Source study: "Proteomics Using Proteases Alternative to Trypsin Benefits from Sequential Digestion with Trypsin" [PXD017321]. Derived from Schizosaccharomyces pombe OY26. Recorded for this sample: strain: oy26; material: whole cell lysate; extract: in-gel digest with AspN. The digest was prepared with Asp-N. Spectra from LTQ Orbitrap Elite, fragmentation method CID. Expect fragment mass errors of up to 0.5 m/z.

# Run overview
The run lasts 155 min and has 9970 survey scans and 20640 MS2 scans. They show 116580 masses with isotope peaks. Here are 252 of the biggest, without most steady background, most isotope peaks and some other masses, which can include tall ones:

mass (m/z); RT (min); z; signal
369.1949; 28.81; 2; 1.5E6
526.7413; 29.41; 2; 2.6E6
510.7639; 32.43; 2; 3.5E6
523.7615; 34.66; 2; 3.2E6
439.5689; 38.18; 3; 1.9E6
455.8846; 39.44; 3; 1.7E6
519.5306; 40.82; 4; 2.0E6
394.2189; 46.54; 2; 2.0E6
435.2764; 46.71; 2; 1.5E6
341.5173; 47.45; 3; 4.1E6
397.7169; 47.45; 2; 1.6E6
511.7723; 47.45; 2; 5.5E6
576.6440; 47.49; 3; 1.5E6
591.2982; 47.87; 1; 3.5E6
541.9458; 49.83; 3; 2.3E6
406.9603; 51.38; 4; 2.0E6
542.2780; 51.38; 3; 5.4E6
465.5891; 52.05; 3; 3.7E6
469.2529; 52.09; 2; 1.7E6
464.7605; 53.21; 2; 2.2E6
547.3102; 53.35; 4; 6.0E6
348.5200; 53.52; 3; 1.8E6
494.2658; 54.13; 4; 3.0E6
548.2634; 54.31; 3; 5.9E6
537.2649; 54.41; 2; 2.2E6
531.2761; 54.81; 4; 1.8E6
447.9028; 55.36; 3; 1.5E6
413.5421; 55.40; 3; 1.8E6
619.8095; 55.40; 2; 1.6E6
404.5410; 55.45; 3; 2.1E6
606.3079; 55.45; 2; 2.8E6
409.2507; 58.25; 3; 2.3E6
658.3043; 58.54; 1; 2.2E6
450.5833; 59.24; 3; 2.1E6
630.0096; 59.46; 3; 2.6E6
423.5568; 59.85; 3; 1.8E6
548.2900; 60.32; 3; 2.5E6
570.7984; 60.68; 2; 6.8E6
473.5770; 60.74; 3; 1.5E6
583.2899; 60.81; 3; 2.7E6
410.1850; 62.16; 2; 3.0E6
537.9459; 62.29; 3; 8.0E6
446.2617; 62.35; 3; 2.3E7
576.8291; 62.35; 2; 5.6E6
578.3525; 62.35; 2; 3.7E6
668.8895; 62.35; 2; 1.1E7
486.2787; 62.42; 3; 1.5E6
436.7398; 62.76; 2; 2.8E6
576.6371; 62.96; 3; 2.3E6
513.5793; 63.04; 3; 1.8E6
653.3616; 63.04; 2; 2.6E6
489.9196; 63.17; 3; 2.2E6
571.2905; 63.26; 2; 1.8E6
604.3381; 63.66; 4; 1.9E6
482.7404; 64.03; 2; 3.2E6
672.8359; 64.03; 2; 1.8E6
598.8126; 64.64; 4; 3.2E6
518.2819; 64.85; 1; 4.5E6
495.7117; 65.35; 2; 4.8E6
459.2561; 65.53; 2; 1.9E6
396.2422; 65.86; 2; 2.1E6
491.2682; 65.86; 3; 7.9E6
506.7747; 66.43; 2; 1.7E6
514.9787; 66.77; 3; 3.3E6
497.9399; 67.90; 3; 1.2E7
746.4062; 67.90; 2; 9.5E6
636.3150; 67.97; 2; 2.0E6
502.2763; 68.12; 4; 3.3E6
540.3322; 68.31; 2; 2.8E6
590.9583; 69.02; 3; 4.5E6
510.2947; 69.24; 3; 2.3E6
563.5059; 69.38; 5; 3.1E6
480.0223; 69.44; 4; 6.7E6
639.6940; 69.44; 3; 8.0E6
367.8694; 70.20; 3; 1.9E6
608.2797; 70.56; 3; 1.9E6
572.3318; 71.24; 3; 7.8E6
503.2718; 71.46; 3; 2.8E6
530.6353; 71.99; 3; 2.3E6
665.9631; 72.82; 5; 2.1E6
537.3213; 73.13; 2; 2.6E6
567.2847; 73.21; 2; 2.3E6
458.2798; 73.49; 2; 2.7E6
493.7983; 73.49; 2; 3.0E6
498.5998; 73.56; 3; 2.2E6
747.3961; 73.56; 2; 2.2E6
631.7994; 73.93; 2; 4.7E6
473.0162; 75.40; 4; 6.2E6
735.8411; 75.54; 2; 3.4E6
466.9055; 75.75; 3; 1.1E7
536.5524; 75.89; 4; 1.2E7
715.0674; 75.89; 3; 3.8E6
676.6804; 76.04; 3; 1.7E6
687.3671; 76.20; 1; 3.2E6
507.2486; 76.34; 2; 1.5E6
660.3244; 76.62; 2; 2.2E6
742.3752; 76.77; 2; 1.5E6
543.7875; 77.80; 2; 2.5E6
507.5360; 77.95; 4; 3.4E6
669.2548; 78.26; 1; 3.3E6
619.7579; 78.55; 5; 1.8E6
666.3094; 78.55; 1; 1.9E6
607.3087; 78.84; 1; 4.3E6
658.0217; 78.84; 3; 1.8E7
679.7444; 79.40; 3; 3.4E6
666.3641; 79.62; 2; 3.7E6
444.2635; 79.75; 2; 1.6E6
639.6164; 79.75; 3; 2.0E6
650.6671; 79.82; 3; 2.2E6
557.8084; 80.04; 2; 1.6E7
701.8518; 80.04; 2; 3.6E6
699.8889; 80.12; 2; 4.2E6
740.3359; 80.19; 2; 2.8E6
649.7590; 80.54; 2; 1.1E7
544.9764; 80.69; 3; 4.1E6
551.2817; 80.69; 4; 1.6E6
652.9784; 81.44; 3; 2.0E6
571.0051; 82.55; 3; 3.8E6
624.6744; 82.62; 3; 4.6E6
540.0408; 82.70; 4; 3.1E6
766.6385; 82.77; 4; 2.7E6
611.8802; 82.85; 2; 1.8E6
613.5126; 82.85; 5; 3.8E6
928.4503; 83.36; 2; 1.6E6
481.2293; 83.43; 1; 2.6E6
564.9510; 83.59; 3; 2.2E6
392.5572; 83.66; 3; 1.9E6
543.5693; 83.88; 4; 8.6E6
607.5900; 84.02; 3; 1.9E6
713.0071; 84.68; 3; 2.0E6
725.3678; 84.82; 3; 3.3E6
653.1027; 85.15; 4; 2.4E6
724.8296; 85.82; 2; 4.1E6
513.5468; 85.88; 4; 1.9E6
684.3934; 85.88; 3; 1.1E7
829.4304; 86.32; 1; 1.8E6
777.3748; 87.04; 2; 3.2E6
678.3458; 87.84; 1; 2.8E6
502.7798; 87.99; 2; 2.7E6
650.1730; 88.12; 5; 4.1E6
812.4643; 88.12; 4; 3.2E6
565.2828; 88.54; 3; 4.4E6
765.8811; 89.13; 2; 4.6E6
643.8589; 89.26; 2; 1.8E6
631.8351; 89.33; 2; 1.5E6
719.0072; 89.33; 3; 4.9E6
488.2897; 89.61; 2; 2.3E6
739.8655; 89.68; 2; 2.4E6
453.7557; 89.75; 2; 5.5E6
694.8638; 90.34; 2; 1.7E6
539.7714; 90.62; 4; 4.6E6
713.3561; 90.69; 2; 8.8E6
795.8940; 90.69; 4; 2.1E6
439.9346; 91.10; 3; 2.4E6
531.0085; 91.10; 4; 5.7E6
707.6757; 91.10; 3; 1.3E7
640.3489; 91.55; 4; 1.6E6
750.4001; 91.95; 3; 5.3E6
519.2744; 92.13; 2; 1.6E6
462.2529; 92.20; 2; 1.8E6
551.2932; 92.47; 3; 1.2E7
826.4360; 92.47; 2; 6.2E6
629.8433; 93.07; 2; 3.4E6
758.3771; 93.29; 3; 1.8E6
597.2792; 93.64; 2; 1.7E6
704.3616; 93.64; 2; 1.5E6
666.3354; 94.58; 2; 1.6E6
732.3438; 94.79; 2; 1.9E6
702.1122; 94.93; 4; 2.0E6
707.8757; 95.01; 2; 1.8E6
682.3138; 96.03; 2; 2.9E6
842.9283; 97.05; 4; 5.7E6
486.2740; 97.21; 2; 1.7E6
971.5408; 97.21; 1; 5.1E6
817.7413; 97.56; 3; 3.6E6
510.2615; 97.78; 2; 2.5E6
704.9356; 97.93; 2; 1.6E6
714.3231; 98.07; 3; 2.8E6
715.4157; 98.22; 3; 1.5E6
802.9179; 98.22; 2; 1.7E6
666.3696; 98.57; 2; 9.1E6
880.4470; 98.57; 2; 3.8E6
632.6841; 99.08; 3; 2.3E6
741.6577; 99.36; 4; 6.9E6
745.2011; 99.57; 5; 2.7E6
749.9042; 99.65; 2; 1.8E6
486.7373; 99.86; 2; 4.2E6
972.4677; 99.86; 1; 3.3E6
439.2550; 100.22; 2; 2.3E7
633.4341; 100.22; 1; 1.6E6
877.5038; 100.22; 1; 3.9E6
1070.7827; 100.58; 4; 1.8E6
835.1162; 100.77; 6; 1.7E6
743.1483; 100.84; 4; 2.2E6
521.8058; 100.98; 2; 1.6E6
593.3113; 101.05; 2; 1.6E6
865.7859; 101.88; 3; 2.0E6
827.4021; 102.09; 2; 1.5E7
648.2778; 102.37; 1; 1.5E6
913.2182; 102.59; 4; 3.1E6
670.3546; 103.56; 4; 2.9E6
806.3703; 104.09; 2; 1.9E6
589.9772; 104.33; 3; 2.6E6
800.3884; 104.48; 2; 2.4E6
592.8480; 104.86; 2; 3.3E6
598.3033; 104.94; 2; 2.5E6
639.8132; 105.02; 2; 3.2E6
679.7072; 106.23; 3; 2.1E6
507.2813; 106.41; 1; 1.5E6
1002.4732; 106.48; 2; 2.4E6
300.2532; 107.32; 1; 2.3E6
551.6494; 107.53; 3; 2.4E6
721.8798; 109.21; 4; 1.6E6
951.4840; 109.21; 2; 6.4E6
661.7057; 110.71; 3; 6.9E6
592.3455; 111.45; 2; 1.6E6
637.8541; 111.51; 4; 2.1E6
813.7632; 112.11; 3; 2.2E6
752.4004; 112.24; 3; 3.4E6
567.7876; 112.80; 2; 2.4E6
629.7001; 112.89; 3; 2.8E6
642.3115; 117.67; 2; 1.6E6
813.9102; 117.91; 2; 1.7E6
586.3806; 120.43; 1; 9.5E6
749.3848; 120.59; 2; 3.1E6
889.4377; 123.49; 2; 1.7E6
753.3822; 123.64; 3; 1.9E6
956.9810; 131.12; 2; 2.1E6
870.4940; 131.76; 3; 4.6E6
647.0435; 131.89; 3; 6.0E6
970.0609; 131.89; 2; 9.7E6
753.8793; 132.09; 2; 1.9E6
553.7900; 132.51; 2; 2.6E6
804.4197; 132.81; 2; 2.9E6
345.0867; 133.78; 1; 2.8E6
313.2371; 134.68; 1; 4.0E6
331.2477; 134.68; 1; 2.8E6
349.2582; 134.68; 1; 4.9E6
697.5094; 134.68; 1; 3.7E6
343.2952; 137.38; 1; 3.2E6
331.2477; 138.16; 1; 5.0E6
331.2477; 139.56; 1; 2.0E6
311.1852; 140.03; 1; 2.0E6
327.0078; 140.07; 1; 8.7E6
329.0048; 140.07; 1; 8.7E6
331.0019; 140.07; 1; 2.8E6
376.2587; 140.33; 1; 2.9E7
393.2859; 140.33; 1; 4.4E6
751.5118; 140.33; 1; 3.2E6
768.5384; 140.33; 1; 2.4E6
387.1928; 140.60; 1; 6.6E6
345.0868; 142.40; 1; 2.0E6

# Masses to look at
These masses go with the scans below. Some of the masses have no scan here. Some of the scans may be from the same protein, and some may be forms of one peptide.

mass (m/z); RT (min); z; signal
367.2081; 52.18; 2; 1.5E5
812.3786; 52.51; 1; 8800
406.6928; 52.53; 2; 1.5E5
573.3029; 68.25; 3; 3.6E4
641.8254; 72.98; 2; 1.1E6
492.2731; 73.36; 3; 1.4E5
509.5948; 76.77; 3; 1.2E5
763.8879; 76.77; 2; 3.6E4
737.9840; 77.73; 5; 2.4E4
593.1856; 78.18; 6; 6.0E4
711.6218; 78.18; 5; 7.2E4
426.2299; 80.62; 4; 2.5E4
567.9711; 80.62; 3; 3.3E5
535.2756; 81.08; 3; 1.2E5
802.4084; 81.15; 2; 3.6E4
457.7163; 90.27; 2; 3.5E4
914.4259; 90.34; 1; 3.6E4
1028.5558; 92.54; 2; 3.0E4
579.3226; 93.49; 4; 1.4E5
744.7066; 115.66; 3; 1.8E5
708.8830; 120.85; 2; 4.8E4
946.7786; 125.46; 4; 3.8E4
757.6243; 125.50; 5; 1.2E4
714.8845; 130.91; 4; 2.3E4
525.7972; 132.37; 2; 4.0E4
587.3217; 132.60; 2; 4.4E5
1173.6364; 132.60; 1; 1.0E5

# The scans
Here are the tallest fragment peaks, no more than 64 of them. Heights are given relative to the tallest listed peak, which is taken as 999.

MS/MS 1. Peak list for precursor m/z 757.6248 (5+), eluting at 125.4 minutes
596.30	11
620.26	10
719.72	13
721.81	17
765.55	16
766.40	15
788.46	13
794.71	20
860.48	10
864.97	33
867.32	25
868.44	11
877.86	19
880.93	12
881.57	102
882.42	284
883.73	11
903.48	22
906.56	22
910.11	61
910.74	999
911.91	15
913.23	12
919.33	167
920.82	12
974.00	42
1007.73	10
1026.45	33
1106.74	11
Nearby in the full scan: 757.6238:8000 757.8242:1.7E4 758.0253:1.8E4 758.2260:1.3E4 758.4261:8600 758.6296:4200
Likeliest peptide: DAVRVAQGVSGLVVDKGSLLRFLPYLYTGLQHALQ
Probability correct: 0.90
Marked peaks:
596.30	11	none
620.26	10	none
719.72	13	none
721.81	17	none
765.55	16	none
766.40	15	none
788.46	13	none
794.71	20	b(23)+++
860.48	10	none
864.97	33	none
867.32	25	y(8)+
868.44	11	y(8)+ isotope
877.86	19	none
880.93	12	none
881.57	102	b(25)+++
882.42	284	none
883.73	11	none
903.48	22	none
906.56	22	none
910.11	61	none
910.74	999	y(15)++
911.91	15	none
913.23	12	none
919.33	167	b(26)+++
920.82	12	none
974.00	42	b(20)-H2O++
1007.73	10	none
1026.45	33	none
1106.74	11	none

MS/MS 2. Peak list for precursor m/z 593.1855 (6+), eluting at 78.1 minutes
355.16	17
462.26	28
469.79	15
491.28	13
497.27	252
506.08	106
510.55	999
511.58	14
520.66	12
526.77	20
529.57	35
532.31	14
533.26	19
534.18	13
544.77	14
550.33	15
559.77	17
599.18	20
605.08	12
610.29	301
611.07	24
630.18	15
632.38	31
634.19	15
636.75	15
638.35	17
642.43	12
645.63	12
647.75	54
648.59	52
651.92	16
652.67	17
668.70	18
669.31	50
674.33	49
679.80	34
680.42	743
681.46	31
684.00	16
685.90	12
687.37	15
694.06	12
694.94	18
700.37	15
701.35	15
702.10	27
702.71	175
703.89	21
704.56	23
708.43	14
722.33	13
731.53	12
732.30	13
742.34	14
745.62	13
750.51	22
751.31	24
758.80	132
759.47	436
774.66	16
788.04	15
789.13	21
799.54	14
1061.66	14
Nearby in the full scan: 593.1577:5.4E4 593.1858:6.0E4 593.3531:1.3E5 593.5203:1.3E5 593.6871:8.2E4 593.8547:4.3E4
Likeliest peptide: DVLKIKETKGFSGIPITENGKLRGKLVGIVTSR
Probability correct: 0.90
Marked peaks:
355.16	17	none
462.26	28	y(4)+
469.79	15	none
491.28	13	none
497.27	252	none
506.08	106	none
510.55	999	none
511.58	14	none
520.66	12	none
526.77	20	none
529.57	35	none
532.31	14	none
533.26	19	none
534.18	13	none
544.77	14	none
550.33	15	none
559.77	17	none
599.18	20	none
605.08	12	none
610.29	301	y(17)+++ or b(17)+++
611.07	24	none
630.18	15	none
632.38	31	y(6)+
634.19	15	none
636.75	15	none
638.35	17	none
642.43	12	none
645.63	12	none
647.75	54	none
648.59	52	none
651.92	16	none
652.67	17	none
668.70	18	none
669.31	50	none
674.33	49	none
679.80	34	none
680.42	743	y(19)+++ or b(6)-NH3+
681.46	31	none
684.00	16	none
685.90	12	none
687.37	15	none
694.06	12	none
694.94	18	none
700.37	15	none
701.35	15	none
702.10	27	none
702.71	175	b(13)++
703.89	21	none
704.56	23	none
708.43	14	none
722.33	13	none
731.53	12	none
732.30	13	none
742.34	14	none
745.62	13	none
750.51	22	none
751.31	24	none
758.80	132	b(14)++
759.47	436	none
774.66	16	none
788.04	15	none
789.13	21	none
799.54	14	none
1061.66	14	none

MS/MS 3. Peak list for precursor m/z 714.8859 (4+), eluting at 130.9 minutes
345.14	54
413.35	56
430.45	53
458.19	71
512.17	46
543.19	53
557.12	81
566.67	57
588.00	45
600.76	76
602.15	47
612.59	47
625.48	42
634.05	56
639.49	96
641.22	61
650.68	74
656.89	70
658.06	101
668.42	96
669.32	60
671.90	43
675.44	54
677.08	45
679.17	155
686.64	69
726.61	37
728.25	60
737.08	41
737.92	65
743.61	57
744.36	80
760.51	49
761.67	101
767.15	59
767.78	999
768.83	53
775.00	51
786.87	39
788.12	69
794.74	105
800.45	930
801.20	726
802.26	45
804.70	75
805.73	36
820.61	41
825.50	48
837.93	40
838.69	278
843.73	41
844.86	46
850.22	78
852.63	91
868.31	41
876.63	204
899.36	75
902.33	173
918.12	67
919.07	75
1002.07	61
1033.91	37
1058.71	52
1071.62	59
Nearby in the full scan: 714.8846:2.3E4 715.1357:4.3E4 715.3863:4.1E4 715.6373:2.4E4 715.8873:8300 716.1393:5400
Likeliest peptide: DDNLVALLSLTDLMKNLHFPLASKTS
Probability correct: 0.95
Marked peaks:
345.14	54	b(3)+
413.35	56	none
430.45	53	none
458.19	71	b(4)+
512.17	46	none
543.19	53	none
557.12	81	b(5)+
566.67	57	none
588.00	45	none
600.76	76	none
602.15	47	none
612.59	47	none
625.48	42	none
634.05	56	none
639.49	96	y(17)+++
641.22	61	none
650.68	74	none
656.89	70	none
658.06	101	none
668.42	96	y(18)+++
669.32	60	none
671.90	43	none
675.44	54	none
677.08	45	none
679.17	155	none
686.64	69	none
726.61	37	none
728.25	60	none
737.08	41	none
737.92	65	none
743.61	57	none
744.36	80	none
760.51	49	none
761.67	101	y(21)-H2O+++ or y(21)-NH3+++
767.15	59	none
767.78	999	y(21)+++
768.83	53	none
775.00	51	none
786.87	39	none
788.12	69	none
794.74	105	y(22)-H2O+++ or y(22)-NH3+++
800.45	930	y(22)+++
801.20	726	none
802.26	45	none
804.70	75	none
805.73	36	none
820.61	41	none
825.50	48	none
837.93	40	none
838.69	278	none
843.73	41	none
844.86	46	none
850.22	78	y(8)+
852.63	91	none
868.31	41	none
876.63	204	none
899.36	75	none
902.33	173	y(16)++
918.12	67	none
919.07	75	none
1002.07	61	y(18)++
1033.91	37	none
1058.71	52	none
1071.62	59	none

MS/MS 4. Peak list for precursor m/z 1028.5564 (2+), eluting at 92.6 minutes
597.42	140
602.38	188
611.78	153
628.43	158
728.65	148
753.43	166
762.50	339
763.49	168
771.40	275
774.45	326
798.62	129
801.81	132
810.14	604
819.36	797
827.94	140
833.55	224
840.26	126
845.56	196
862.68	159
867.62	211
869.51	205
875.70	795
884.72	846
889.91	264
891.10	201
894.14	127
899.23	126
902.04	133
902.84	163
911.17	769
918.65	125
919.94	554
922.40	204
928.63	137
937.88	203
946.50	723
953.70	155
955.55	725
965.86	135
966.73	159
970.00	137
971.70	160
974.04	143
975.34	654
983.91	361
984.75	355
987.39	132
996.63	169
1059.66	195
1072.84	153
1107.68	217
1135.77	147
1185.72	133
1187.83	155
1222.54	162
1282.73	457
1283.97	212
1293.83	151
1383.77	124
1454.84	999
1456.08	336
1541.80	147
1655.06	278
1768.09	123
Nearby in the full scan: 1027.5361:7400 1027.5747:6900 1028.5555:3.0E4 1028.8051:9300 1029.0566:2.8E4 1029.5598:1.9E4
Likeliest peptide: DVIAGNVVTREQTASLIAAGA
Probability correct: 0.99
Marked peaks:
597.42	140	none
602.38	188	y(7)+
611.78	153	none
628.43	158	none
728.65	148	none
753.43	166	none
762.50	339	none
763.49	168	none
771.40	275	b(15)++
774.45	326	y(9)+
798.62	129	none
801.81	132	none
810.14	604	none
819.36	797	none
827.94	140	b(16)++
833.55	224	none
840.26	126	none
845.56	196	none
862.68	159	none
867.62	211	none
869.51	205	b(9)+
875.70	795	none
884.72	846	b(17)++
889.91	264	none
891.10	201	none
894.14	127	none
899.23	126	none
902.04	133	none
902.84	163	none
911.17	769	none
918.65	125	none
919.94	554	none
922.40	204	none
928.63	137	none
937.88	203	none
946.50	723	none
953.70	155	none
955.55	725	b(19)++
965.86	135	none
966.73	159	none
970.00	137	none
971.70	160	none
974.04	143	none
975.34	654	none
983.91	361	none
984.75	355	none
987.39	132	none
996.63	169	none
1059.66	195	none
1072.84	153	none
1107.68	217	none
1135.77	147	none
1185.72	133	none
1187.83	155	y(12)+
1222.54	162	none
1282.73	457	b(12)+
1283.97	212	none
1293.83	151	none
1383.77	124	b(13)+
1454.84	999	b(14)+
1456.08	336	none
1541.80	147	b(15)+
1655.06	278	b(16)+
1768.09	123	b(17)+

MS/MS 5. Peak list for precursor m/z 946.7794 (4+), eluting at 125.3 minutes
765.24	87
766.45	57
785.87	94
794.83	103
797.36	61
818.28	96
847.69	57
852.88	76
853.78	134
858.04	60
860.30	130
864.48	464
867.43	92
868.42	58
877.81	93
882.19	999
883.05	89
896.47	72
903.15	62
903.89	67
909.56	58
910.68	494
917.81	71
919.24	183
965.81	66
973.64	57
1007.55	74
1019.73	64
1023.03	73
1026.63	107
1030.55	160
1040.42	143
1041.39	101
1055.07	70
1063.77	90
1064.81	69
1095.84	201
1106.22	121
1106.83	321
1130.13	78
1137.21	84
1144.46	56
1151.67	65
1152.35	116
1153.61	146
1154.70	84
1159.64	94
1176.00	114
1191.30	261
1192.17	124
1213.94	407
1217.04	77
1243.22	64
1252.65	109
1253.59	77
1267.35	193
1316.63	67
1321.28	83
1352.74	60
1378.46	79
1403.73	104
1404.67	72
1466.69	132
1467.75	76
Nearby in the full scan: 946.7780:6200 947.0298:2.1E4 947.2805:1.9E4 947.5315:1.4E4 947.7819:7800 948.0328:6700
Likeliest peptide: DAVRVAQGVSGLVVDKGSLLRFLPYLYTGLQHALQ
Probability correct: 0.99
Marked peaks:
765.24	87	none
766.45	57	none
785.87	94	none
794.83	103	none
797.36	61	b(8)+
818.28	96	none
847.69	57	none
852.88	76	none
853.78	134	none
858.04	60	none
860.30	130	none
864.48	464	none
867.43	92	y(8)+
868.42	58	y(8)+ isotope
877.81	93	y(23)+++
882.19	999	none
883.05	89	none
896.47	72	b(9)+
903.15	62	none
903.89	67	none
909.56	58	none
910.68	494	y(15)++
917.81	71	none
919.24	183	none
965.81	66	none
973.64	57	none
1007.55	74	none
1019.73	64	none
1023.03	73	none
1026.63	107	none
1030.55	160	y(9)+
1040.42	143	b(11)+
1041.39	101	b(11)+ isotope
1055.07	70	none
1063.77	90	b(30)+++
1064.81	69	none
1095.84	201	y(19)++
1106.22	121	none
1106.83	321	none
1130.13	78	none
1137.21	84	none
1144.46	56	none
1151.67	65	none
1152.35	116	none
1153.61	146	b(12)+
1154.70	84	b(12)+ isotope
1159.64	94	y(20)++
1176.00	114	none
1191.30	261	b(23)++
1192.17	124	none
1213.94	407	none
1217.04	77	y(21)++
1243.22	64	none
1252.65	109	b(13)+
1253.59	77	b(13)+ isotope
1267.35	193	none
1316.63	67	none
1321.28	83	b(25)++
1352.74	60	none
1378.46	79	none
1403.73	104	y(12)+
1404.67	72	y(12)+ isotope
1466.69	132	b(15)+
1467.75	76	b(15)+ isotope

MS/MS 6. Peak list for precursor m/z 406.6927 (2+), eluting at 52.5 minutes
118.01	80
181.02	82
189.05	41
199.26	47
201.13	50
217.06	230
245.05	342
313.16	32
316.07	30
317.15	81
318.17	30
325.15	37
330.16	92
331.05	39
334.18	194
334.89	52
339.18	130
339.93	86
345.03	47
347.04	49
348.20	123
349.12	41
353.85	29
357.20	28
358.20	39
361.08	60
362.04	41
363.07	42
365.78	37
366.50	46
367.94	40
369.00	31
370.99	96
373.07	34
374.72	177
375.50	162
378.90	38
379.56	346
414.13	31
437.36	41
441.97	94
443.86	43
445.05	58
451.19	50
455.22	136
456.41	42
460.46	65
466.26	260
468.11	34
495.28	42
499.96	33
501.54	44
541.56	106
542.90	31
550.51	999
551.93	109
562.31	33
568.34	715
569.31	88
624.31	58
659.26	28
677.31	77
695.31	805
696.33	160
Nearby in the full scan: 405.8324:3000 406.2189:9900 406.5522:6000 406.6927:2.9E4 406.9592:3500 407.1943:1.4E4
Likeliest peptide: DELHEAV
Probability correct: 0.99
Marked peaks:
118.01	80	y(1)+
181.02	82	none
189.05	41	y(2)+
199.26	47	none
201.13	50	none
217.06	230	a(2)+
245.05	342	b(2)+
313.16	32	none
316.07	30	none
317.15	81	none
318.17	30	y(3)+
325.15	37	none
330.16	92	a(3)+
331.05	39	none
334.18	194	none
334.89	52	none
339.18	130	none
339.93	86	none
345.03	47	none
347.04	49	none
348.20	123	b(6)++
349.12	41	none
353.85	29	none
357.20	28	none
358.20	39	b(3)+
361.08	60	none
362.04	41	none
363.07	42	none
365.78	37	none
366.50	46	none
367.94	40	none
369.00	31	none
370.99	96	none
373.07	34	none
374.72	177	none
375.50	162	none
378.90	38	none
379.56	346	none
414.13	31	none
437.36	41	none
441.97	94	none
443.86	43	none
445.05	58	none
451.19	50	none
455.22	136	y(4)+
456.41	42	y(4)+ isotope
460.46	65	none
466.26	260	none
468.11	34	none
495.28	42	b(4)+
499.96	33	none
501.54	44	none
541.56	106	none
542.90	31	none
550.51	999	none
551.93	109	none
562.31	33	none
568.34	715	y(5)+
569.31	88	y(5)+ isotope
624.31	58	b(5)+
659.26	28	none
677.31	77	b(6)-H2O+
695.31	805	b(6)+
696.33	160	b(6)+ isotope

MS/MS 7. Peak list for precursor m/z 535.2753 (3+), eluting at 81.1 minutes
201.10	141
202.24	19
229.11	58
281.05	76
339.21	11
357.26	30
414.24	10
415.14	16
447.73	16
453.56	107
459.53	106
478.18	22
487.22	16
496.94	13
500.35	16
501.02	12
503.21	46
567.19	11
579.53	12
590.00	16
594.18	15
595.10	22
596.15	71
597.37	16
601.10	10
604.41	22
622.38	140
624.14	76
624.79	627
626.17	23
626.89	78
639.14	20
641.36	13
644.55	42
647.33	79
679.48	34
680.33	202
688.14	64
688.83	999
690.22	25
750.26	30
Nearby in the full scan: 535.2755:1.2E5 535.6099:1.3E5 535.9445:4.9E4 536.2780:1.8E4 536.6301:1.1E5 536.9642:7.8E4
Likeliest peptide: DIQGFATYEKRLY
Probability correct: 0.90
Marked peaks:
201.10	141	a(2)+
202.24	19	none
229.11	58	b(2)+
281.05	76	none
339.21	11	none
357.26	30	b(3)+
414.24	10	none
415.14	16	none
447.73	16	none
453.56	107	none
459.53	106	y(11)+++
478.18	22	none
487.22	16	none
496.94	13	none
500.35	16	none
501.02	12	none
503.21	46	none
567.19	11	none
579.53	12	none
590.00	16	none
594.18	15	none
595.10	22	none
596.15	71	y(9)++
597.37	16	none
601.10	10	none
604.41	22	none
622.38	140	none
624.14	76	none
624.79	627	y(10)++
626.17	23	none
626.89	78	none
639.14	20	none
641.36	13	none
644.55	42	none
647.33	79	none
679.48	34	none
680.33	202	none
688.14	64	none
688.83	999	y(11)++
690.22	25	none
750.26	30	none

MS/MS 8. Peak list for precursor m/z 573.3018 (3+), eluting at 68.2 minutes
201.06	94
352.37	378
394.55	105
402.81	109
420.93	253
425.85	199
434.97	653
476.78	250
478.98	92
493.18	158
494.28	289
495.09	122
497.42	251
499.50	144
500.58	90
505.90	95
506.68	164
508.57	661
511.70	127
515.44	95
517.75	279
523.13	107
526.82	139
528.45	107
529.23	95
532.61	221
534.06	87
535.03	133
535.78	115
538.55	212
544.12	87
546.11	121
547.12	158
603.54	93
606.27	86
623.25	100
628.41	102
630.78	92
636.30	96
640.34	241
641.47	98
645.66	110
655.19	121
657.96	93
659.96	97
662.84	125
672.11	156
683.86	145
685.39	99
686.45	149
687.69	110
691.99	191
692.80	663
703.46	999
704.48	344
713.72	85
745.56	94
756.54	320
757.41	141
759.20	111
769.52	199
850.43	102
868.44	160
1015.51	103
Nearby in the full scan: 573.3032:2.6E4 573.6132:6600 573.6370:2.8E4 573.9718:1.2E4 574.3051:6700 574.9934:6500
Likeliest peptide: DLM(ox)KNLHFPLASKTS
Probability correct: 0.99
Marked peaks:
201.06	94	a(2)+
352.37	378	y(7)++
394.55	105	none
402.81	109	none
420.93	253	none
425.85	199	y(8)++ or b(7)-H2O++
434.97	653	b(7)++
476.78	250	none
478.98	92	none
493.18	158	y(5)+
494.28	289	y(9)++
495.09	122	none
497.42	251	none
499.50	144	none
500.58	90	none
505.90	95	none
506.68	164	none
508.57	661	b(8)++
511.70	127	none
515.44	95	none
517.75	279	none
523.13	107	none
526.82	139	none
528.45	107	none
529.23	95	none
532.61	221	none
534.06	87	none
535.03	133	none
535.78	115	none
538.55	212	none
544.12	87	none
546.11	121	none
547.12	158	none
603.54	93	none
606.27	86	y(6)+
623.25	100	none
628.41	102	none
630.78	92	none
636.30	96	none
640.34	241	none
641.47	98	none
645.66	110	none
655.19	121	none
657.96	93	none
659.96	97	none
662.84	125	none
672.11	156	y(12)++
683.86	145	none
685.39	99	none
686.45	149	none
687.69	110	none
691.99	191	none
692.80	663	b(12)++
703.46	999	y(7)+
704.48	344	y(7)+ isotope
713.72	85	none
745.56	94	y(13)++
756.54	320	b(13)++
757.41	141	none
759.20	111	none
769.52	199	none
850.43	102	y(8)+
868.44	160	b(7)+
1015.51	103	b(8)+

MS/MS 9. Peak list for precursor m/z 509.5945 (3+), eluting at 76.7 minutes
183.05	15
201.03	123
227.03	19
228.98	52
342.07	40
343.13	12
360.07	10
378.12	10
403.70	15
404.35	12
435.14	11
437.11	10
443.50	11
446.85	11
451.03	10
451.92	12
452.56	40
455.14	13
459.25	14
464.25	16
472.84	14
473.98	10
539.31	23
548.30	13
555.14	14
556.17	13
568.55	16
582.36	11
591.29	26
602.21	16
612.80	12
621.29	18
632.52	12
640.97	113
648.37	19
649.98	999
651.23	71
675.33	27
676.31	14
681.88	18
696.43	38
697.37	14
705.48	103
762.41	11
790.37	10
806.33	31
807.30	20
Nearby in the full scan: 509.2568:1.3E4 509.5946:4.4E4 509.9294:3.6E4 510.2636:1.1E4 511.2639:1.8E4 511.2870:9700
Likeliest peptide: DIGTKSLDELHEAV
Probability correct: 0.99
Marked peaks:
183.05	15	none
201.03	123	a(2)+
227.03	19	none
228.98	52	b(2)+
342.07	40	none
343.13	12	none
360.07	10	none
378.12	10	none
403.70	15	none
404.35	12	none
435.14	11	none
437.11	10	none
443.50	11	none
446.85	11	none
451.03	10	none
451.92	12	none
452.56	40	none
455.14	13	none
459.25	14	none
464.25	16	none
472.84	14	none
473.98	10	none
539.31	23	none
548.30	13	none
555.14	14	none
556.17	13	none
568.55	16	none
582.36	11	none
591.29	26	none
602.21	16	none
612.80	12	none
621.29	18	none
632.52	12	none
640.97	113	y(12)-H2O++
648.37	19	none
649.98	999	y(12)++
651.23	71	none
675.33	27	none
676.31	14	none
681.88	18	none
696.43	38	b(13)-H2O++
697.37	14	none
705.48	103	b(13)++
762.41	11	none
790.37	10	none
806.33	31	none
807.30	20	none

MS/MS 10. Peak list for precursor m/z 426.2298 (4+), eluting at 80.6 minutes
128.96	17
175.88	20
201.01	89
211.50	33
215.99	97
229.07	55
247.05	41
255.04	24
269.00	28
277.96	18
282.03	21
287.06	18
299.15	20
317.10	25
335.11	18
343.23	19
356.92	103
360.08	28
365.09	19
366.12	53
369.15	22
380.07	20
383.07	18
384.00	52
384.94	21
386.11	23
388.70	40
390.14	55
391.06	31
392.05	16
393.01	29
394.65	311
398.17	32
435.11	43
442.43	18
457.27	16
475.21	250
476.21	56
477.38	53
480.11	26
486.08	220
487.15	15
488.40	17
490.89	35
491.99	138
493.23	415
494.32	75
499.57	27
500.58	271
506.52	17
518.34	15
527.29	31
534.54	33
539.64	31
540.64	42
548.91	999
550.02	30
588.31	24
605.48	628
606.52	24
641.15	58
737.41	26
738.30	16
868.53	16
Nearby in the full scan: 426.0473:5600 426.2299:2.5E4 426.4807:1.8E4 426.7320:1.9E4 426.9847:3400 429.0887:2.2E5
Relative to scan 8, the neutral mass is about 15.99 Da lighter. Shared peaks include scan 8's y(5)+. Moved by the same mass, divided by the ion's charge: that scan's b(8)++ to 500.58, y(13)++ to 737.41.
Likeliest peptide: DLMKNLHFPLASKTS
Probability correct: 0.99
Marked peaks:
128.96	17	none
175.88	20	none
201.01	89	a(2)+
211.50	33	none
215.99	97	none
229.07	55	b(2)+
247.05	41	none
255.04	24	none
269.00	28	none
277.96	18	none
282.03	21	none
287.06	18	none
299.15	20	none
317.10	25	y(3)-H2O+
335.11	18	none
343.23	19	none
356.92	103	none
360.08	28	b(3)+
365.09	19	none
366.12	53	none
369.15	22	none
380.07	20	none
383.07	18	none
384.00	52	none
384.94	21	none
386.11	23	none
388.70	40	none
390.14	55	none
391.06	31	none
392.05	16	none
393.01	29	none
394.65	311	none
398.17	32	none
435.11	43	none
442.43	18	none
457.27	16	none
475.21	250	y(5)-H2O+
476.21	56	none
477.38	53	none
480.11	26	none
486.08	220	y(13)-H2O+++ or y(9)-NH3++
487.15	15	none
488.40	17	none
490.89	35	none
491.99	138	y(13)+++ or b(8)-NH3++
493.23	415	y(5)+
494.32	75	none
499.57	27	none
500.58	271	b(8)++
506.52	17	none
518.34	15	none
527.29	31	none
534.54	33	none
539.64	31	none
540.64	42	none
548.91	999	b(9)++
550.02	30	none
588.31	24	y(6)-H2O+
605.48	628	b(10)++
606.52	24	none
641.15	58	none
737.41	26	y(13)++
738.30	16	none
868.53	16	none

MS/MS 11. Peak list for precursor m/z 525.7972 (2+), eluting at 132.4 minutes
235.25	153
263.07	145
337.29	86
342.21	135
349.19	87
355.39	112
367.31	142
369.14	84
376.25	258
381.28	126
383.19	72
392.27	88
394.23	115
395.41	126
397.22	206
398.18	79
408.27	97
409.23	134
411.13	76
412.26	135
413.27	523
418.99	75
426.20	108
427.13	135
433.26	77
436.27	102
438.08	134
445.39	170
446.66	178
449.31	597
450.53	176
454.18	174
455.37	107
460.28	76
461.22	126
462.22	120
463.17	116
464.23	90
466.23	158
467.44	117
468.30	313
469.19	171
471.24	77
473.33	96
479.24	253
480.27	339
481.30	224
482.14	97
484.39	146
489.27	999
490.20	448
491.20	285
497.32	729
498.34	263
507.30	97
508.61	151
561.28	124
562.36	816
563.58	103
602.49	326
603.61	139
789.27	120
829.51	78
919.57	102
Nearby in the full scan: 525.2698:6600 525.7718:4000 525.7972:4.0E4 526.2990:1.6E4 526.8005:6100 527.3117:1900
Likeliest peptide: DFLILPGYI
Probability correct: 0.99
Marked peaks:
235.25	153	a(2)+
263.07	145	b(2)+
337.29	86	none
342.21	135	none
349.19	87	none
355.39	112	none
367.31	142	none
369.14	84	none
376.25	258	b(3)+
381.28	126	none
383.19	72	none
392.27	88	none
394.23	115	none
395.41	126	none
397.22	206	none
398.18	79	none
408.27	97	none
409.23	134	none
411.13	76	none
412.26	135	none
413.27	523	none
418.99	75	none
426.20	108	none
427.13	135	none
433.26	77	none
436.27	102	none
438.08	134	none
445.39	170	none
446.66	178	none
449.31	597	y(4)+
450.53	176	none
454.18	174	none
455.37	107	none
460.28	76	none
461.22	126	none
462.22	120	none
463.17	116	none
464.23	90	none
466.23	158	none
467.44	117	none
468.30	313	none
469.19	171	none
471.24	77	b(4)-H2O+
473.33	96	none
479.24	253	none
480.27	339	none
481.30	224	none
482.14	97	none
484.39	146	none
489.27	999	b(4)+
490.20	448	b(4)+ isotope
491.20	285	none
497.32	729	none
498.34	263	none
507.30	97	none
508.61	151	none
561.28	124	none
562.36	816	y(5)+
563.58	103	none
602.49	326	b(5)+
603.61	139	b(5)+ isotope
789.27	120	none
829.51	78	none
919.57	102	b(8)+

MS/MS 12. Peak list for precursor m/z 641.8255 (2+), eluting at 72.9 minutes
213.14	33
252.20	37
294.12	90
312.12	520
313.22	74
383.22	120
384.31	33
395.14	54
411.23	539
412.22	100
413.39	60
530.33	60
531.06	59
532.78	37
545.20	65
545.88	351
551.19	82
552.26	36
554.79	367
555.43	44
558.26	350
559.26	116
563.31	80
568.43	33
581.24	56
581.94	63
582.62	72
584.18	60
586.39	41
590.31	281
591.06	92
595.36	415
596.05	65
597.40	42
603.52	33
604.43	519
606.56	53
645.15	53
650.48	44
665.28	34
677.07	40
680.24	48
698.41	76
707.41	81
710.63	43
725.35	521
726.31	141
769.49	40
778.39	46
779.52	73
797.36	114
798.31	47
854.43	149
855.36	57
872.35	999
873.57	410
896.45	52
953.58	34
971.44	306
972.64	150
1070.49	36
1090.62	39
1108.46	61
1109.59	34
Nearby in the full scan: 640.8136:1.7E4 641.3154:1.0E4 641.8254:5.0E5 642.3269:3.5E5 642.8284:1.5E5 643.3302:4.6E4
Likeliest peptide: DPVVFSPQHTVG
Probability correct: 0.99
Marked peaks:
213.14	33	b(2)+
252.20	37	none
294.12	90	b(3)-H2O+
312.12	520	b(3)+
313.22	74	none
383.22	120	a(4)+
384.31	33	none
395.14	54	y(4)-H2O+
411.23	539	b(4)+
412.22	100	b(4)+ isotope
413.39	60	none
530.33	60	a(5)+
531.06	59	none
532.78	37	none
545.20	65	none
545.88	351	none
551.19	82	none
552.26	36	none
554.79	367	b(10)++
555.43	44	none
558.26	350	b(5)+
559.26	116	b(5)+ isotope
563.31	80	none
568.43	33	none
581.24	56	none
581.94	63	none
582.62	72	none
584.18	60	none
586.39	41	none
590.31	281	none
591.06	92	none
595.36	415	none
596.05	65	none
597.40	42	none
603.52	33	none
604.43	519	b(11)++
606.56	53	none
645.15	53	b(6)+
650.48	44	none
665.28	34	none
677.07	40	none
680.24	48	none
698.41	76	none
707.41	81	y(7)-H2O+
710.63	43	none
725.35	521	y(7)+
726.31	141	y(7)+ isotope
769.49	40	none
778.39	46	none
779.52	73	none
797.36	114	none
798.31	47	none
854.43	149	y(8)-H2O+
855.36	57	none
872.35	999	y(8)+
873.57	410	none
896.45	52	none
953.58	34	none
971.44	306	y(9)+
972.64	150	none
1070.49	36	y(10)+
1090.62	39	b(10)-H2O+
1108.46	61	b(10)+
1109.59	34	b(10)+ isotope

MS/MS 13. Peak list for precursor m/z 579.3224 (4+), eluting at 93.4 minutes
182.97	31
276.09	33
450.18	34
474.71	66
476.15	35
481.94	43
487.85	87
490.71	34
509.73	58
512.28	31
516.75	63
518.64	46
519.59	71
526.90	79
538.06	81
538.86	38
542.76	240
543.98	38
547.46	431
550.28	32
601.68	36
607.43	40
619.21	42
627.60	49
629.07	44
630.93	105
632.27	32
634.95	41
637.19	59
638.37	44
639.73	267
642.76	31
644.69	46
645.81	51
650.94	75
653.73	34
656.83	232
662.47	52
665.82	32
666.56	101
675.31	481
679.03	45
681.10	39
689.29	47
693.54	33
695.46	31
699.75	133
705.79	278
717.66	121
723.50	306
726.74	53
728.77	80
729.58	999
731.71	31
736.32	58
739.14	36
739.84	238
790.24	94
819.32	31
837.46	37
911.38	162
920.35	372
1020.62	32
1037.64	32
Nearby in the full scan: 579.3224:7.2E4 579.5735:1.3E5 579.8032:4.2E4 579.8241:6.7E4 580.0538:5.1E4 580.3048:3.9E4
Likeliest peptide: (ac)-SAFKPYTEALEVLKKYEKK
Probability correct: 0.99
Marked peaks:
182.97	31	none
276.09	33	none
450.18	34	none
474.71	66	none
476.15	35	b(4)+
481.94	43	none
487.85	87	none
490.71	34	none
509.73	58	none
512.28	31	none
516.75	63	none
518.64	46	none
519.59	71	none
526.90	79	none
538.06	81	none
538.86	38	none
542.76	240	none
543.98	38	none
547.46	431	none
550.28	32	y(4)-NH3+
601.68	36	none
607.43	40	none
619.21	42	none
627.60	49	none
629.07	44	none
630.93	105	none
632.27	32	none
634.95	41	none
637.19	59	none
638.37	44	none
639.73	267	y(10)++
642.76	31	none
644.69	46	none
645.81	51	none
650.94	75	none
653.73	34	none
656.83	232	y(16)+++
662.47	52	none
665.82	32	none
666.56	101	none
675.31	481	y(11)++
679.03	45	none
681.10	39	none
689.29	47	none
693.54	33	none
695.46	31	y(5)+
699.75	133	none
705.79	278	y(17)+++
717.66	121	none
723.50	306	b(18)+++
726.74	53	none
728.77	80	none
729.58	999	y(18)+++
731.71	31	none
736.32	58	b(6)+
739.14	36	none
739.84	238	y(12)++
790.24	94	y(13)++
819.32	31	none
837.46	37	b(7)+
911.38	162	y(15)-H2O++ or y(15)-NH3++
920.35	372	y(15)++
1020.62	32	none
1037.64	32	b(9)+

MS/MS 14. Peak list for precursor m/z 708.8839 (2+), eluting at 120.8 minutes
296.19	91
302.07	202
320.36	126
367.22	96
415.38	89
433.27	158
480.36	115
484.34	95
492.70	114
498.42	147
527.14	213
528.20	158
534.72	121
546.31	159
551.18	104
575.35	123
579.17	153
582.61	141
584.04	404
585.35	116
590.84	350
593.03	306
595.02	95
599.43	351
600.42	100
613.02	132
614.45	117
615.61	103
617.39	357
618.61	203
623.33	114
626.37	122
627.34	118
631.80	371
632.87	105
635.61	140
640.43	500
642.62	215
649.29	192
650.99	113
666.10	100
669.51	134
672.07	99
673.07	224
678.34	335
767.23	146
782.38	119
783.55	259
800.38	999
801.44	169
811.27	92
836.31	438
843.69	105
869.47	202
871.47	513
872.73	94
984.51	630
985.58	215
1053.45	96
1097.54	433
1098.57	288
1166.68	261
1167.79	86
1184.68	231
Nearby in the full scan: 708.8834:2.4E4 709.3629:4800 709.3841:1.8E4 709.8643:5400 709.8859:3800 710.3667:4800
Likeliest peptide: DKDDNLVALLSLT
Probability correct: 0.99
Marked peaks:
296.19	91	none
302.07	202	none
320.36	126	none
367.22	96	none
415.38	89	none
433.27	158	y(4)+
480.36	115	none
484.34	95	none
492.70	114	none
498.42	147	none
527.14	213	none
528.20	158	none
534.72	121	none
546.31	159	y(5)+
551.18	104	none
575.35	123	none
579.17	153	none
582.61	141	none
584.04	404	none
585.35	116	none
590.84	350	none
593.03	306	b(11)++
595.02	95	none
599.43	351	none
600.42	100	none
613.02	132	none
614.45	117	none
615.61	103	none
617.39	357	y(6)+
618.61	203	none
623.33	114	none
626.37	122	none
627.34	118	none
631.80	371	none
632.87	105	none
635.61	140	none
640.43	500	none
642.62	215	none
649.29	192	none
650.99	113	none
666.10	100	none
669.51	134	none
672.07	99	none
673.07	224	none
678.34	335	none
767.23	146	none
782.38	119	b(7)-H2O+
783.55	259	none
800.38	999	b(7)+
801.44	169	b(7)+ isotope
811.27	92	none
836.31	438	none
843.69	105	none
869.47	202	none
871.47	513	b(8)+
872.73	94	none
984.51	630	b(9)+
985.58	215	b(9)+ isotope
1053.45	96	none
1097.54	433	b(10)+
1098.57	288	b(10)+ isotope
1166.68	261	b(11)-H2O+
1167.79	86	b(11)-H2O+ isotope
1184.68	231	b(11)+

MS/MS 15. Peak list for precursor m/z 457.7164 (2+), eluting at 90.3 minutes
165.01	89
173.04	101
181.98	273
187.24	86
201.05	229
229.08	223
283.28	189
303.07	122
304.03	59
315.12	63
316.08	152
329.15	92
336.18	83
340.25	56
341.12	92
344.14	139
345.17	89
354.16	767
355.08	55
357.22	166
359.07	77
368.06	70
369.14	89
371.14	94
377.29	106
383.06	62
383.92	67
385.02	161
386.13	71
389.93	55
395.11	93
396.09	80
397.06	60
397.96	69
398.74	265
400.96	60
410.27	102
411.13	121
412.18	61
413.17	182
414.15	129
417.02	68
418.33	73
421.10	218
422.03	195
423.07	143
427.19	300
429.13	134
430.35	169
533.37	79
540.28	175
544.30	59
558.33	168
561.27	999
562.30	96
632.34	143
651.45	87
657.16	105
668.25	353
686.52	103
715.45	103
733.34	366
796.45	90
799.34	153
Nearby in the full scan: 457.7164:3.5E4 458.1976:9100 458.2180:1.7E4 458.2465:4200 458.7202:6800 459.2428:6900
Likeliest peptide: DIQGFATY
Probability correct: 0.99
Marked peaks:
165.01	89	none
173.04	101	none
181.98	273	y(1)+
187.24	86	none
201.05	229	a(2)+
229.08	223	b(2)+
283.28	189	none
303.07	122	none
304.03	59	none
315.12	63	none
316.08	152	none
329.15	92	a(3)+
336.18	83	y(3)-H2O+
340.25	56	b(3)-NH3+
341.12	92	none
344.14	139	none
345.17	89	none
354.16	767	y(3)+
355.08	55	y(3)+ isotope
357.22	166	b(3)+
359.07	77	none
368.06	70	none
369.14	89	none
371.14	94	none
377.29	106	none
383.06	62	none
383.92	67	none
385.02	161	none
386.13	71	none
389.93	55	none
395.11	93	none
396.09	80	none
397.06	60	none
397.96	69	none
398.74	265	none
400.96	60	none
410.27	102	none
411.13	121	none
412.18	61	none
413.17	182	none
414.15	129	none
417.02	68	none
418.33	73	none
421.10	218	none
422.03	195	none
423.07	143	none
427.19	300	none
429.13	134	none
430.35	169	none
533.37	79	none
540.28	175	y(5)-H2O+
544.30	59	b(5)-NH3+
558.33	168	y(5)+
561.27	999	b(5)+
562.30	96	b(5)+ isotope
632.34	143	b(6)+
651.45	87	none
657.16	105	none
668.25	353	none
686.52	103	none
715.45	103	none
733.34	366	b(7)+
796.45	90	none
799.34	153	y(7)+

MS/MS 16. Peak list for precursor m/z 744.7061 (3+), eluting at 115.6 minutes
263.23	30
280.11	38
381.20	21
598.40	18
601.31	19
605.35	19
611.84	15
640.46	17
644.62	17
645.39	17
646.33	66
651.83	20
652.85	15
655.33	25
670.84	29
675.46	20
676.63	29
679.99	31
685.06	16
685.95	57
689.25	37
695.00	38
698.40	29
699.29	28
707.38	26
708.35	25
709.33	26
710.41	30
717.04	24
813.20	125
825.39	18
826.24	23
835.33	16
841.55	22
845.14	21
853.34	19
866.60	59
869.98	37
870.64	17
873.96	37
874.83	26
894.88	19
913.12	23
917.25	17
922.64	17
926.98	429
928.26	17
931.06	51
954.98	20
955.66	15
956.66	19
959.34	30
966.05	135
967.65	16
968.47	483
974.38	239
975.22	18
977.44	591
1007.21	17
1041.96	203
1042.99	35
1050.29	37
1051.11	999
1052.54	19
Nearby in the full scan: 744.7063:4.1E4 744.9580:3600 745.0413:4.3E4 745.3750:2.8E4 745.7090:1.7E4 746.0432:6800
Likeliest peptide: DGLSIDDLIRHNFQGGLTFN
Probability correct: 0.99
Marked peaks:
263.23	30	none
280.11	38	y(2)+
381.20	21	y(3)+
598.40	18	none
601.31	19	none
605.35	19	none
611.84	15	none
640.46	17	none
644.62	17	none
645.39	17	none
646.33	66	none
651.83	20	none
652.85	15	none
655.33	25	none
670.84	29	none
675.46	20	none
676.63	29	none
679.99	31	none
685.06	16	none
685.95	57	none
689.25	37	none
695.00	38	none
698.40	29	b(7)-H2O+
699.29	28	none
707.38	26	none
708.35	25	none
709.33	26	none
710.41	30	none
717.04	24	none
813.20	125	b(14)++
825.39	18	none
826.24	23	none
835.33	16	none
841.55	22	b(15)++
845.14	21	none
853.34	19	none
866.60	59	none
869.98	37	b(16)++
870.64	17	none
873.96	37	y(15)++
874.83	26	none
894.88	19	none
913.12	23	none
917.25	17	none
922.64	17	none
926.98	429	none
928.26	17	none
931.06	51	none
954.98	20	none
955.66	15	none
956.66	19	none
959.34	30	none
966.05	135	none
967.65	16	none
968.47	483	b(18)-H2O++ or b(18)-NH3++
974.38	239	y(17)++
975.22	18	none
977.44	591	b(18)++
1007.21	17	none
1041.96	203	b(19)-H2O++ or b(19)-NH3++
1042.99	35	none
1050.29	37	none
1051.11	999	none
1052.54	19	none

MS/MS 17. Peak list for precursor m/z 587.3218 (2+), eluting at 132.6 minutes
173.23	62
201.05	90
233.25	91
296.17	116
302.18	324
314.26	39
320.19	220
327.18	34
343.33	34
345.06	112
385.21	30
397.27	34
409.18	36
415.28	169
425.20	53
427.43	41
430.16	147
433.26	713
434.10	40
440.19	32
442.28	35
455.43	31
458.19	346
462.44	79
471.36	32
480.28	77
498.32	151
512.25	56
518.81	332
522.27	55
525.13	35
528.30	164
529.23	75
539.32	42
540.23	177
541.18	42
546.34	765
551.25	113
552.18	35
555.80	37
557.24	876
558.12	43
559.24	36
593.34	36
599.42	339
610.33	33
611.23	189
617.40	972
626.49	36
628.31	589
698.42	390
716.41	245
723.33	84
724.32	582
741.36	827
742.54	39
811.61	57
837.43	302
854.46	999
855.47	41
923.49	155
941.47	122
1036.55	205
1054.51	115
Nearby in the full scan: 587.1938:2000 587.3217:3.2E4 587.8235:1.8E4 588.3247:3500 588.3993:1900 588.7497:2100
Compared with scan 14, this peptide measures about 243.12 Da lighter. Shared peaks include scan 14's y(4)+, y(5)+ and y(6)+. Shifted by that mass: that scan's b(7)+ to 557.24 (b(5)+ here), b(8)+ to 628.31 (b(6)+ here), b(9)+ to 741.36 (b(7)+ here), b(10)+ to 854.46 (b(8)+ here), b(11)+ to 941.47 (b(9)+ here).
Likeliest peptide: DDNLVALLSLT
Probability correct: 0.99
Marked peaks:
173.23	62	none
201.05	90	none
233.25	91	y(2)+
296.17	116	none
302.18	324	y(3)-H2O+
314.26	39	none
320.19	220	y(3)+
327.18	34	b(3)-H2O+
343.33	34	none
345.06	112	b(3)+
385.21	30	none
397.27	34	none
409.18	36	none
415.28	169	y(4)-H2O+
425.20	53	none
427.43	41	none
430.16	147	a(4)+
433.26	713	y(4)+
434.10	40	y(4)+ isotope
440.19	32	b(4)-H2O+
442.28	35	none
455.43	31	none
458.19	346	b(4)+
462.44	79	none
471.36	32	none
480.28	77	none
498.32	151	none
512.25	56	none
518.81	332	none
522.27	55	none
525.13	35	none
528.30	164	y(5)-H2O+
529.23	75	none
539.32	42	b(5)-H2O+
540.23	177	b(5)-NH3+
541.18	42	b(5)-NH3+ isotope
546.34	765	y(5)+
551.25	113	none
552.18	35	none
555.80	37	none
557.24	876	b(5)+
558.12	43	b(5)+ isotope
559.24	36	none
593.34	36	none
599.42	339	none
610.33	33	b(6)-H2O+
611.23	189	b(6)-NH3+
617.40	972	y(6)+
626.49	36	none
628.31	589	b(6)+
698.42	390	none
716.41	245	y(7)+
723.33	84	b(7)-H2O+
724.32	582	b(7)-NH3+
741.36	827	b(7)+
742.54	39	b(7)+ isotope
811.61	57	y(8)-H2O+
837.43	302	b(8)-NH3+
854.46	999	b(8)+
855.47	41	b(8)+ isotope
923.49	155	b(9)-H2O+
941.47	122	b(9)+
1036.55	205	b(10)-H2O+
1054.51	115	b(10)+

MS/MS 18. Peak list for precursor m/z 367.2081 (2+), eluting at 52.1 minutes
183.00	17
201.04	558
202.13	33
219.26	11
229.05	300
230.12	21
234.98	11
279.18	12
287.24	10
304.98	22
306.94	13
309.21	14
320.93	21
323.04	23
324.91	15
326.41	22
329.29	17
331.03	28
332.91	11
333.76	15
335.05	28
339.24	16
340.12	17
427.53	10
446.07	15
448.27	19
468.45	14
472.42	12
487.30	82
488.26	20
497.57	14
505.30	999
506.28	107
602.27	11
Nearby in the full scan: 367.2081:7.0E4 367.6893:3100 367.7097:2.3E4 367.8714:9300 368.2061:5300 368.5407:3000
Likeliest peptide: DIGTKSL
Probability correct: 0.80
Competing matches: EVGTKSL, probability 0.20
More than one peptide fits the precursor and some of the fragments.
Marked peaks for the leading candidate:
183.00	17	none
201.04	558	a(2)+
202.13	33	none
219.26	11	none
229.05	300	b(2)+
230.12	21	none
234.98	11	none
279.18	12	none
287.24	10	none
304.98	22	none
306.94	13	none
309.21	14	none
320.93	21	none
323.04	23	none
324.91	15	none
326.41	22	none
329.29	17	none
331.03	28	none
332.91	11	none
333.76	15	none
335.05	28	none
339.24	16	none
340.12	17	none
427.53	10	none
446.07	15	none
448.27	19	none
468.45	14	none
472.42	12	none
487.30	82	y(5)-H2O+ or a(5)+
488.26	20	none
497.57	14	none
505.30	999	y(5)+
506.28	107	y(5)+ isotope
602.27	11	none

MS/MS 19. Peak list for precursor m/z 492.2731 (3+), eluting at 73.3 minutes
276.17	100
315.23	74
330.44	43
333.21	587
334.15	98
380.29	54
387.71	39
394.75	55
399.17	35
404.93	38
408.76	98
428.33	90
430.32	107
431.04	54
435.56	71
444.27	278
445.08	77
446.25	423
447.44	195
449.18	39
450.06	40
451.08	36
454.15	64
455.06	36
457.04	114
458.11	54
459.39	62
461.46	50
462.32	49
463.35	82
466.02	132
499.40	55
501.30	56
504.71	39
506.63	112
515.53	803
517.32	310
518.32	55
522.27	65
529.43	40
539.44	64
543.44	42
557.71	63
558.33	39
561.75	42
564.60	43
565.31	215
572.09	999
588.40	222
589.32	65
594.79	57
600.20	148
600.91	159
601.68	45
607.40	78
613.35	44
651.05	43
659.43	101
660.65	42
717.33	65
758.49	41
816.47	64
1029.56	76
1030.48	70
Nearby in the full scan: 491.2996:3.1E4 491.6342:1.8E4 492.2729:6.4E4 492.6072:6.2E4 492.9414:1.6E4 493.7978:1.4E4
Likeliest peptide: DTKQLMVAAAIGTR
Probability correct: 0.99
Marked peaks:
276.17	100	y(2)+
315.23	74	y(3)-H2O+
330.44	43	none
333.21	587	y(3)+
334.15	98	none
380.29	54	none
387.71	39	none
394.75	55	none
399.17	35	none
404.93	38	none
408.76	98	b(7)++
428.33	90	y(4)-H2O+
430.32	107	none
431.04	54	none
435.56	71	none
444.27	278	b(8)++
445.08	77	none
446.25	423	y(4)+
447.44	195	none
449.18	39	none
450.06	40	none
451.08	36	none
454.15	64	none
455.06	36	none
457.04	114	none
458.11	54	none
459.39	62	none
461.46	50	none
462.32	49	none
463.35	82	none
466.02	132	none
499.40	55	none
501.30	56	none
504.71	39	none
506.63	112	b(10)-H2O++ or b(10)-NH3++
515.53	803	b(10)++
517.32	310	y(5)+
518.32	55	y(5)+ isotope
522.27	65	none
529.43	40	none
539.44	64	none
543.44	42	none
557.71	63	none
558.33	39	none
561.75	42	none
564.60	43	none
565.31	215	none
572.09	999	b(11)++
588.40	222	y(6)+
589.32	65	y(6)+ isotope
594.79	57	none
600.20	148	b(12)++
600.91	159	none
601.68	45	none
607.40	78	none
613.35	44	none
651.05	43	b(13)++
659.43	101	y(7)+
660.65	42	none
717.33	65	b(6)+
758.49	41	y(8)+
816.47	64	b(7)+
1029.56	76	b(10)+
1030.48	70	none

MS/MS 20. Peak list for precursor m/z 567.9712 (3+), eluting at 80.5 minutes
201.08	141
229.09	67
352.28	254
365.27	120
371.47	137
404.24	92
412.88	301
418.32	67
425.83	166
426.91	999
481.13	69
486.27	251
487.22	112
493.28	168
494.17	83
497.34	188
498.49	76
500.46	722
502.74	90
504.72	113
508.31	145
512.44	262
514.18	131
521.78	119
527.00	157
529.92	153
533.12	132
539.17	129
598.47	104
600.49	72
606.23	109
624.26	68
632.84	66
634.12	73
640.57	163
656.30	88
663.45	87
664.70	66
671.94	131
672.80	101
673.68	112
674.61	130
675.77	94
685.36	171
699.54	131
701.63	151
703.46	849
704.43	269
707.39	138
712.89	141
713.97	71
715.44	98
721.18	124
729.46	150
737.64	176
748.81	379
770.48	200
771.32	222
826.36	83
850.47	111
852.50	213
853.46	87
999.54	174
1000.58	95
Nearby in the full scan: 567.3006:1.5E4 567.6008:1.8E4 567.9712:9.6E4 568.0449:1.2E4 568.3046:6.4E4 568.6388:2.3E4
The same neutral mass as scan 10, at another charge and at about the same time. Recurring here: that scan's b(2)+, b(8)++, y(5)+ and y(13)++.
Likeliest peptide: DLMKNLHFPLASKTS
Probability correct: 0.99
Marked peaks:
201.08	141	a(2)+
229.09	67	b(2)+
352.28	254	y(7)++
365.27	120	none
371.47	137	none
404.24	92	y(4)-H2O+ or b(10)+++
412.88	301	none
418.32	67	none
425.83	166	y(8)++
426.91	999	b(7)++
481.13	69	none
486.27	251	none
487.22	112	none
493.28	168	y(5)+
494.17	83	none
497.34	188	none
498.49	76	none
500.46	722	b(8)++
502.74	90	none
504.72	113	none
508.31	145	none
512.44	262	none
514.18	131	none
521.78	119	none
527.00	157	none
529.92	153	y(14)+++
533.12	132	none
539.17	129	none
598.47	104	none
600.49	72	none
606.23	109	y(6)+
624.26	68	none
632.84	66	none
634.12	73	none
640.57	163	none
656.30	88	none
663.45	87	none
664.70	66	none
671.94	131	y(12)++
672.80	101	none
673.68	112	none
674.61	130	none
675.77	94	none
685.36	171	none
699.54	131	none
701.63	151	none
703.46	849	y(7)+
704.43	269	y(7)+ isotope
707.39	138	none
712.89	141	none
713.97	71	none
715.44	98	b(6)+
721.18	124	none
729.46	150	none
737.64	176	y(13)++
748.81	379	b(13)++
770.48	200	none
771.32	222	none
826.36	83	none
850.47	111	y(8)+
852.50	213	b(7)+
853.46	87	b(7)+ isotope
999.54	174	b(8)+
1000.58	95	b(8)+ isotope

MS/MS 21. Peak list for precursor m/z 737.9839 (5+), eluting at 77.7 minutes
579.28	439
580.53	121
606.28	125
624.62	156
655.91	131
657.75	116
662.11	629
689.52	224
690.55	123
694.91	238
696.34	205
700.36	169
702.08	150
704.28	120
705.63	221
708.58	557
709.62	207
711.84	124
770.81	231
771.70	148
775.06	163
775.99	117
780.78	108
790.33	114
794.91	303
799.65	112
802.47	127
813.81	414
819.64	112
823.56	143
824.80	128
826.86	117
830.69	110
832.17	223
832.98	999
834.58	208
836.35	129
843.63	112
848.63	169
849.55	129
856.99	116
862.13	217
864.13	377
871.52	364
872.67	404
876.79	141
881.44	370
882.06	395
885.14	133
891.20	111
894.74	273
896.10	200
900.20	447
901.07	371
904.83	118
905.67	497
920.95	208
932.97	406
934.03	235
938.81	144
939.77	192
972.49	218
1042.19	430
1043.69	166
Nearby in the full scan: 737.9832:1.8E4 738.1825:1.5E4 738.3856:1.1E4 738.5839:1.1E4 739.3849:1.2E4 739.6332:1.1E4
Likeliest peptide: DKHEVRFELRSSAAIREGDIQGFATYEKRLY with an M+1 precursor
Probability correct: 0.90
Marked peaks:
579.28	439	y(4)+
580.53	121	none
606.28	125	none
624.62	156	none
655.91	131	none
657.75	116	none
662.11	629	none
689.52	224	none
690.55	123	none
694.91	238	none
696.34	205	none
700.36	169	none
702.08	150	none
704.28	120	none
705.63	221	none
708.58	557	y(5)+
709.62	207	y(5)+ isotope
711.84	124	none
770.81	231	none
771.70	148	none
775.06	163	none
775.99	117	none
780.78	108	none
790.33	114	none
794.91	303	none
799.65	112	none
802.47	127	none
813.81	414	b(21)+++ or b(14)++
819.64	112	none
823.56	143	none
824.80	128	none
826.86	117	none
830.69	110	none
832.17	223	none
832.98	999	none
834.58	208	none
836.35	129	none
843.63	112	none
848.63	169	none
849.55	129	none
856.99	116	none
862.13	217	none
864.13	377	none
871.52	364	y(6)+
872.67	404	none
876.79	141	none
881.44	370	none
882.06	395	none
885.14	133	none
891.20	111	none
894.74	273	none
896.10	200	none
900.20	447	none
901.07	371	none
904.83	118	none
905.67	497	none
920.95	208	none
932.97	406	none
934.03	235	none
938.81	144	none
939.77	192	none
972.49	218	y(7)+
1042.19	430	none
1043.69	166	y(8)+

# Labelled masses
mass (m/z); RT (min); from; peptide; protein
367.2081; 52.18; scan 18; DIGTKSL (uncertain); gua1, if the peptide is right
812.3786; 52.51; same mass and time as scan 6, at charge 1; DELHEAV; gua1
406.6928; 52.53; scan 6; DELHEAV; gua1
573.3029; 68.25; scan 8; DLM(ox)KNLHFPLASKTS; gua1
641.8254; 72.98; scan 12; DPVVFSPQHTVG; gua1
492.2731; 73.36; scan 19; DTKQLMVAAAIGTR; gua1
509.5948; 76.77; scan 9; DIGTKSLDELHEAV; gua1
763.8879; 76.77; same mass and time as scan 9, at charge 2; DIGTKSLDELHEAV; gua1
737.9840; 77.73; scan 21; DKHEVRFELRSSAAIREGDIQGFATYEKRLY with an M+1 precursor; gua1
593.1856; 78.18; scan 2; DVLKIKETKGFSGIPITENGKLRGKLVGIVTSR; gua1
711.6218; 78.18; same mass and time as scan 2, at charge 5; DVLKIKETKGFSGIPITENGKLRGKLVGIVTSR; gua1
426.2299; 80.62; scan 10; DLMKNLHFPLASKTS; gua1
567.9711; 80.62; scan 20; DLMKNLHFPLASKTS; gua1
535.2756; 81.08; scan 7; DIQGFATYEKRLY; gua1
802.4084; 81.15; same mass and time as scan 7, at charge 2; DIQGFATYEKRLY; gua1
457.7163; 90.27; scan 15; DIQGFATY; gua1
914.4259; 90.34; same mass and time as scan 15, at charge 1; DIQGFATY; gua1
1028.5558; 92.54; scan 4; DVIAGNVVTREQTASLIAAGA; gua1
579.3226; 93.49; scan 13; (ac)-SAFKPYTEALEVLKKYEKK; gua1
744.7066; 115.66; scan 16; DGLSIDDLIRHNFQGGLTFN; gua1
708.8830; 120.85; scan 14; DKDDNLVALLSLT; gua1
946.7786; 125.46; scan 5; DAVRVAQGVSGLVVDKGSLLRFLPYLYTGLQHALQ; gua1
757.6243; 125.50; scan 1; DAVRVAQGVSGLVVDKGSLLRFLPYLYTGLQHALQ; gua1
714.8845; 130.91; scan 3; DDNLVALLSLTDLMKNLHFPLASKTS; gua1
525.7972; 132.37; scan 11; DFLILPGYI; gua1
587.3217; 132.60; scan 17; DDNLVALLSLT; gua1
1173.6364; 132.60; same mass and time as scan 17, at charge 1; DDNLVALLSLT; gua1

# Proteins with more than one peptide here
- Scans 1, 2, 3, 4, 5, 6, 7, 8, 9, 10, 11, 12, 13, 14, 15, 16, 17, 19, 20 and 21: 17 peptides of Inosine-5'-monophosphate dehydrogenase (gua1, O14344). These scans cover residues 2-49, 124-168, 218-259, 304-324 and 445-524 of its 524 residues. Scan 18 may belong here too.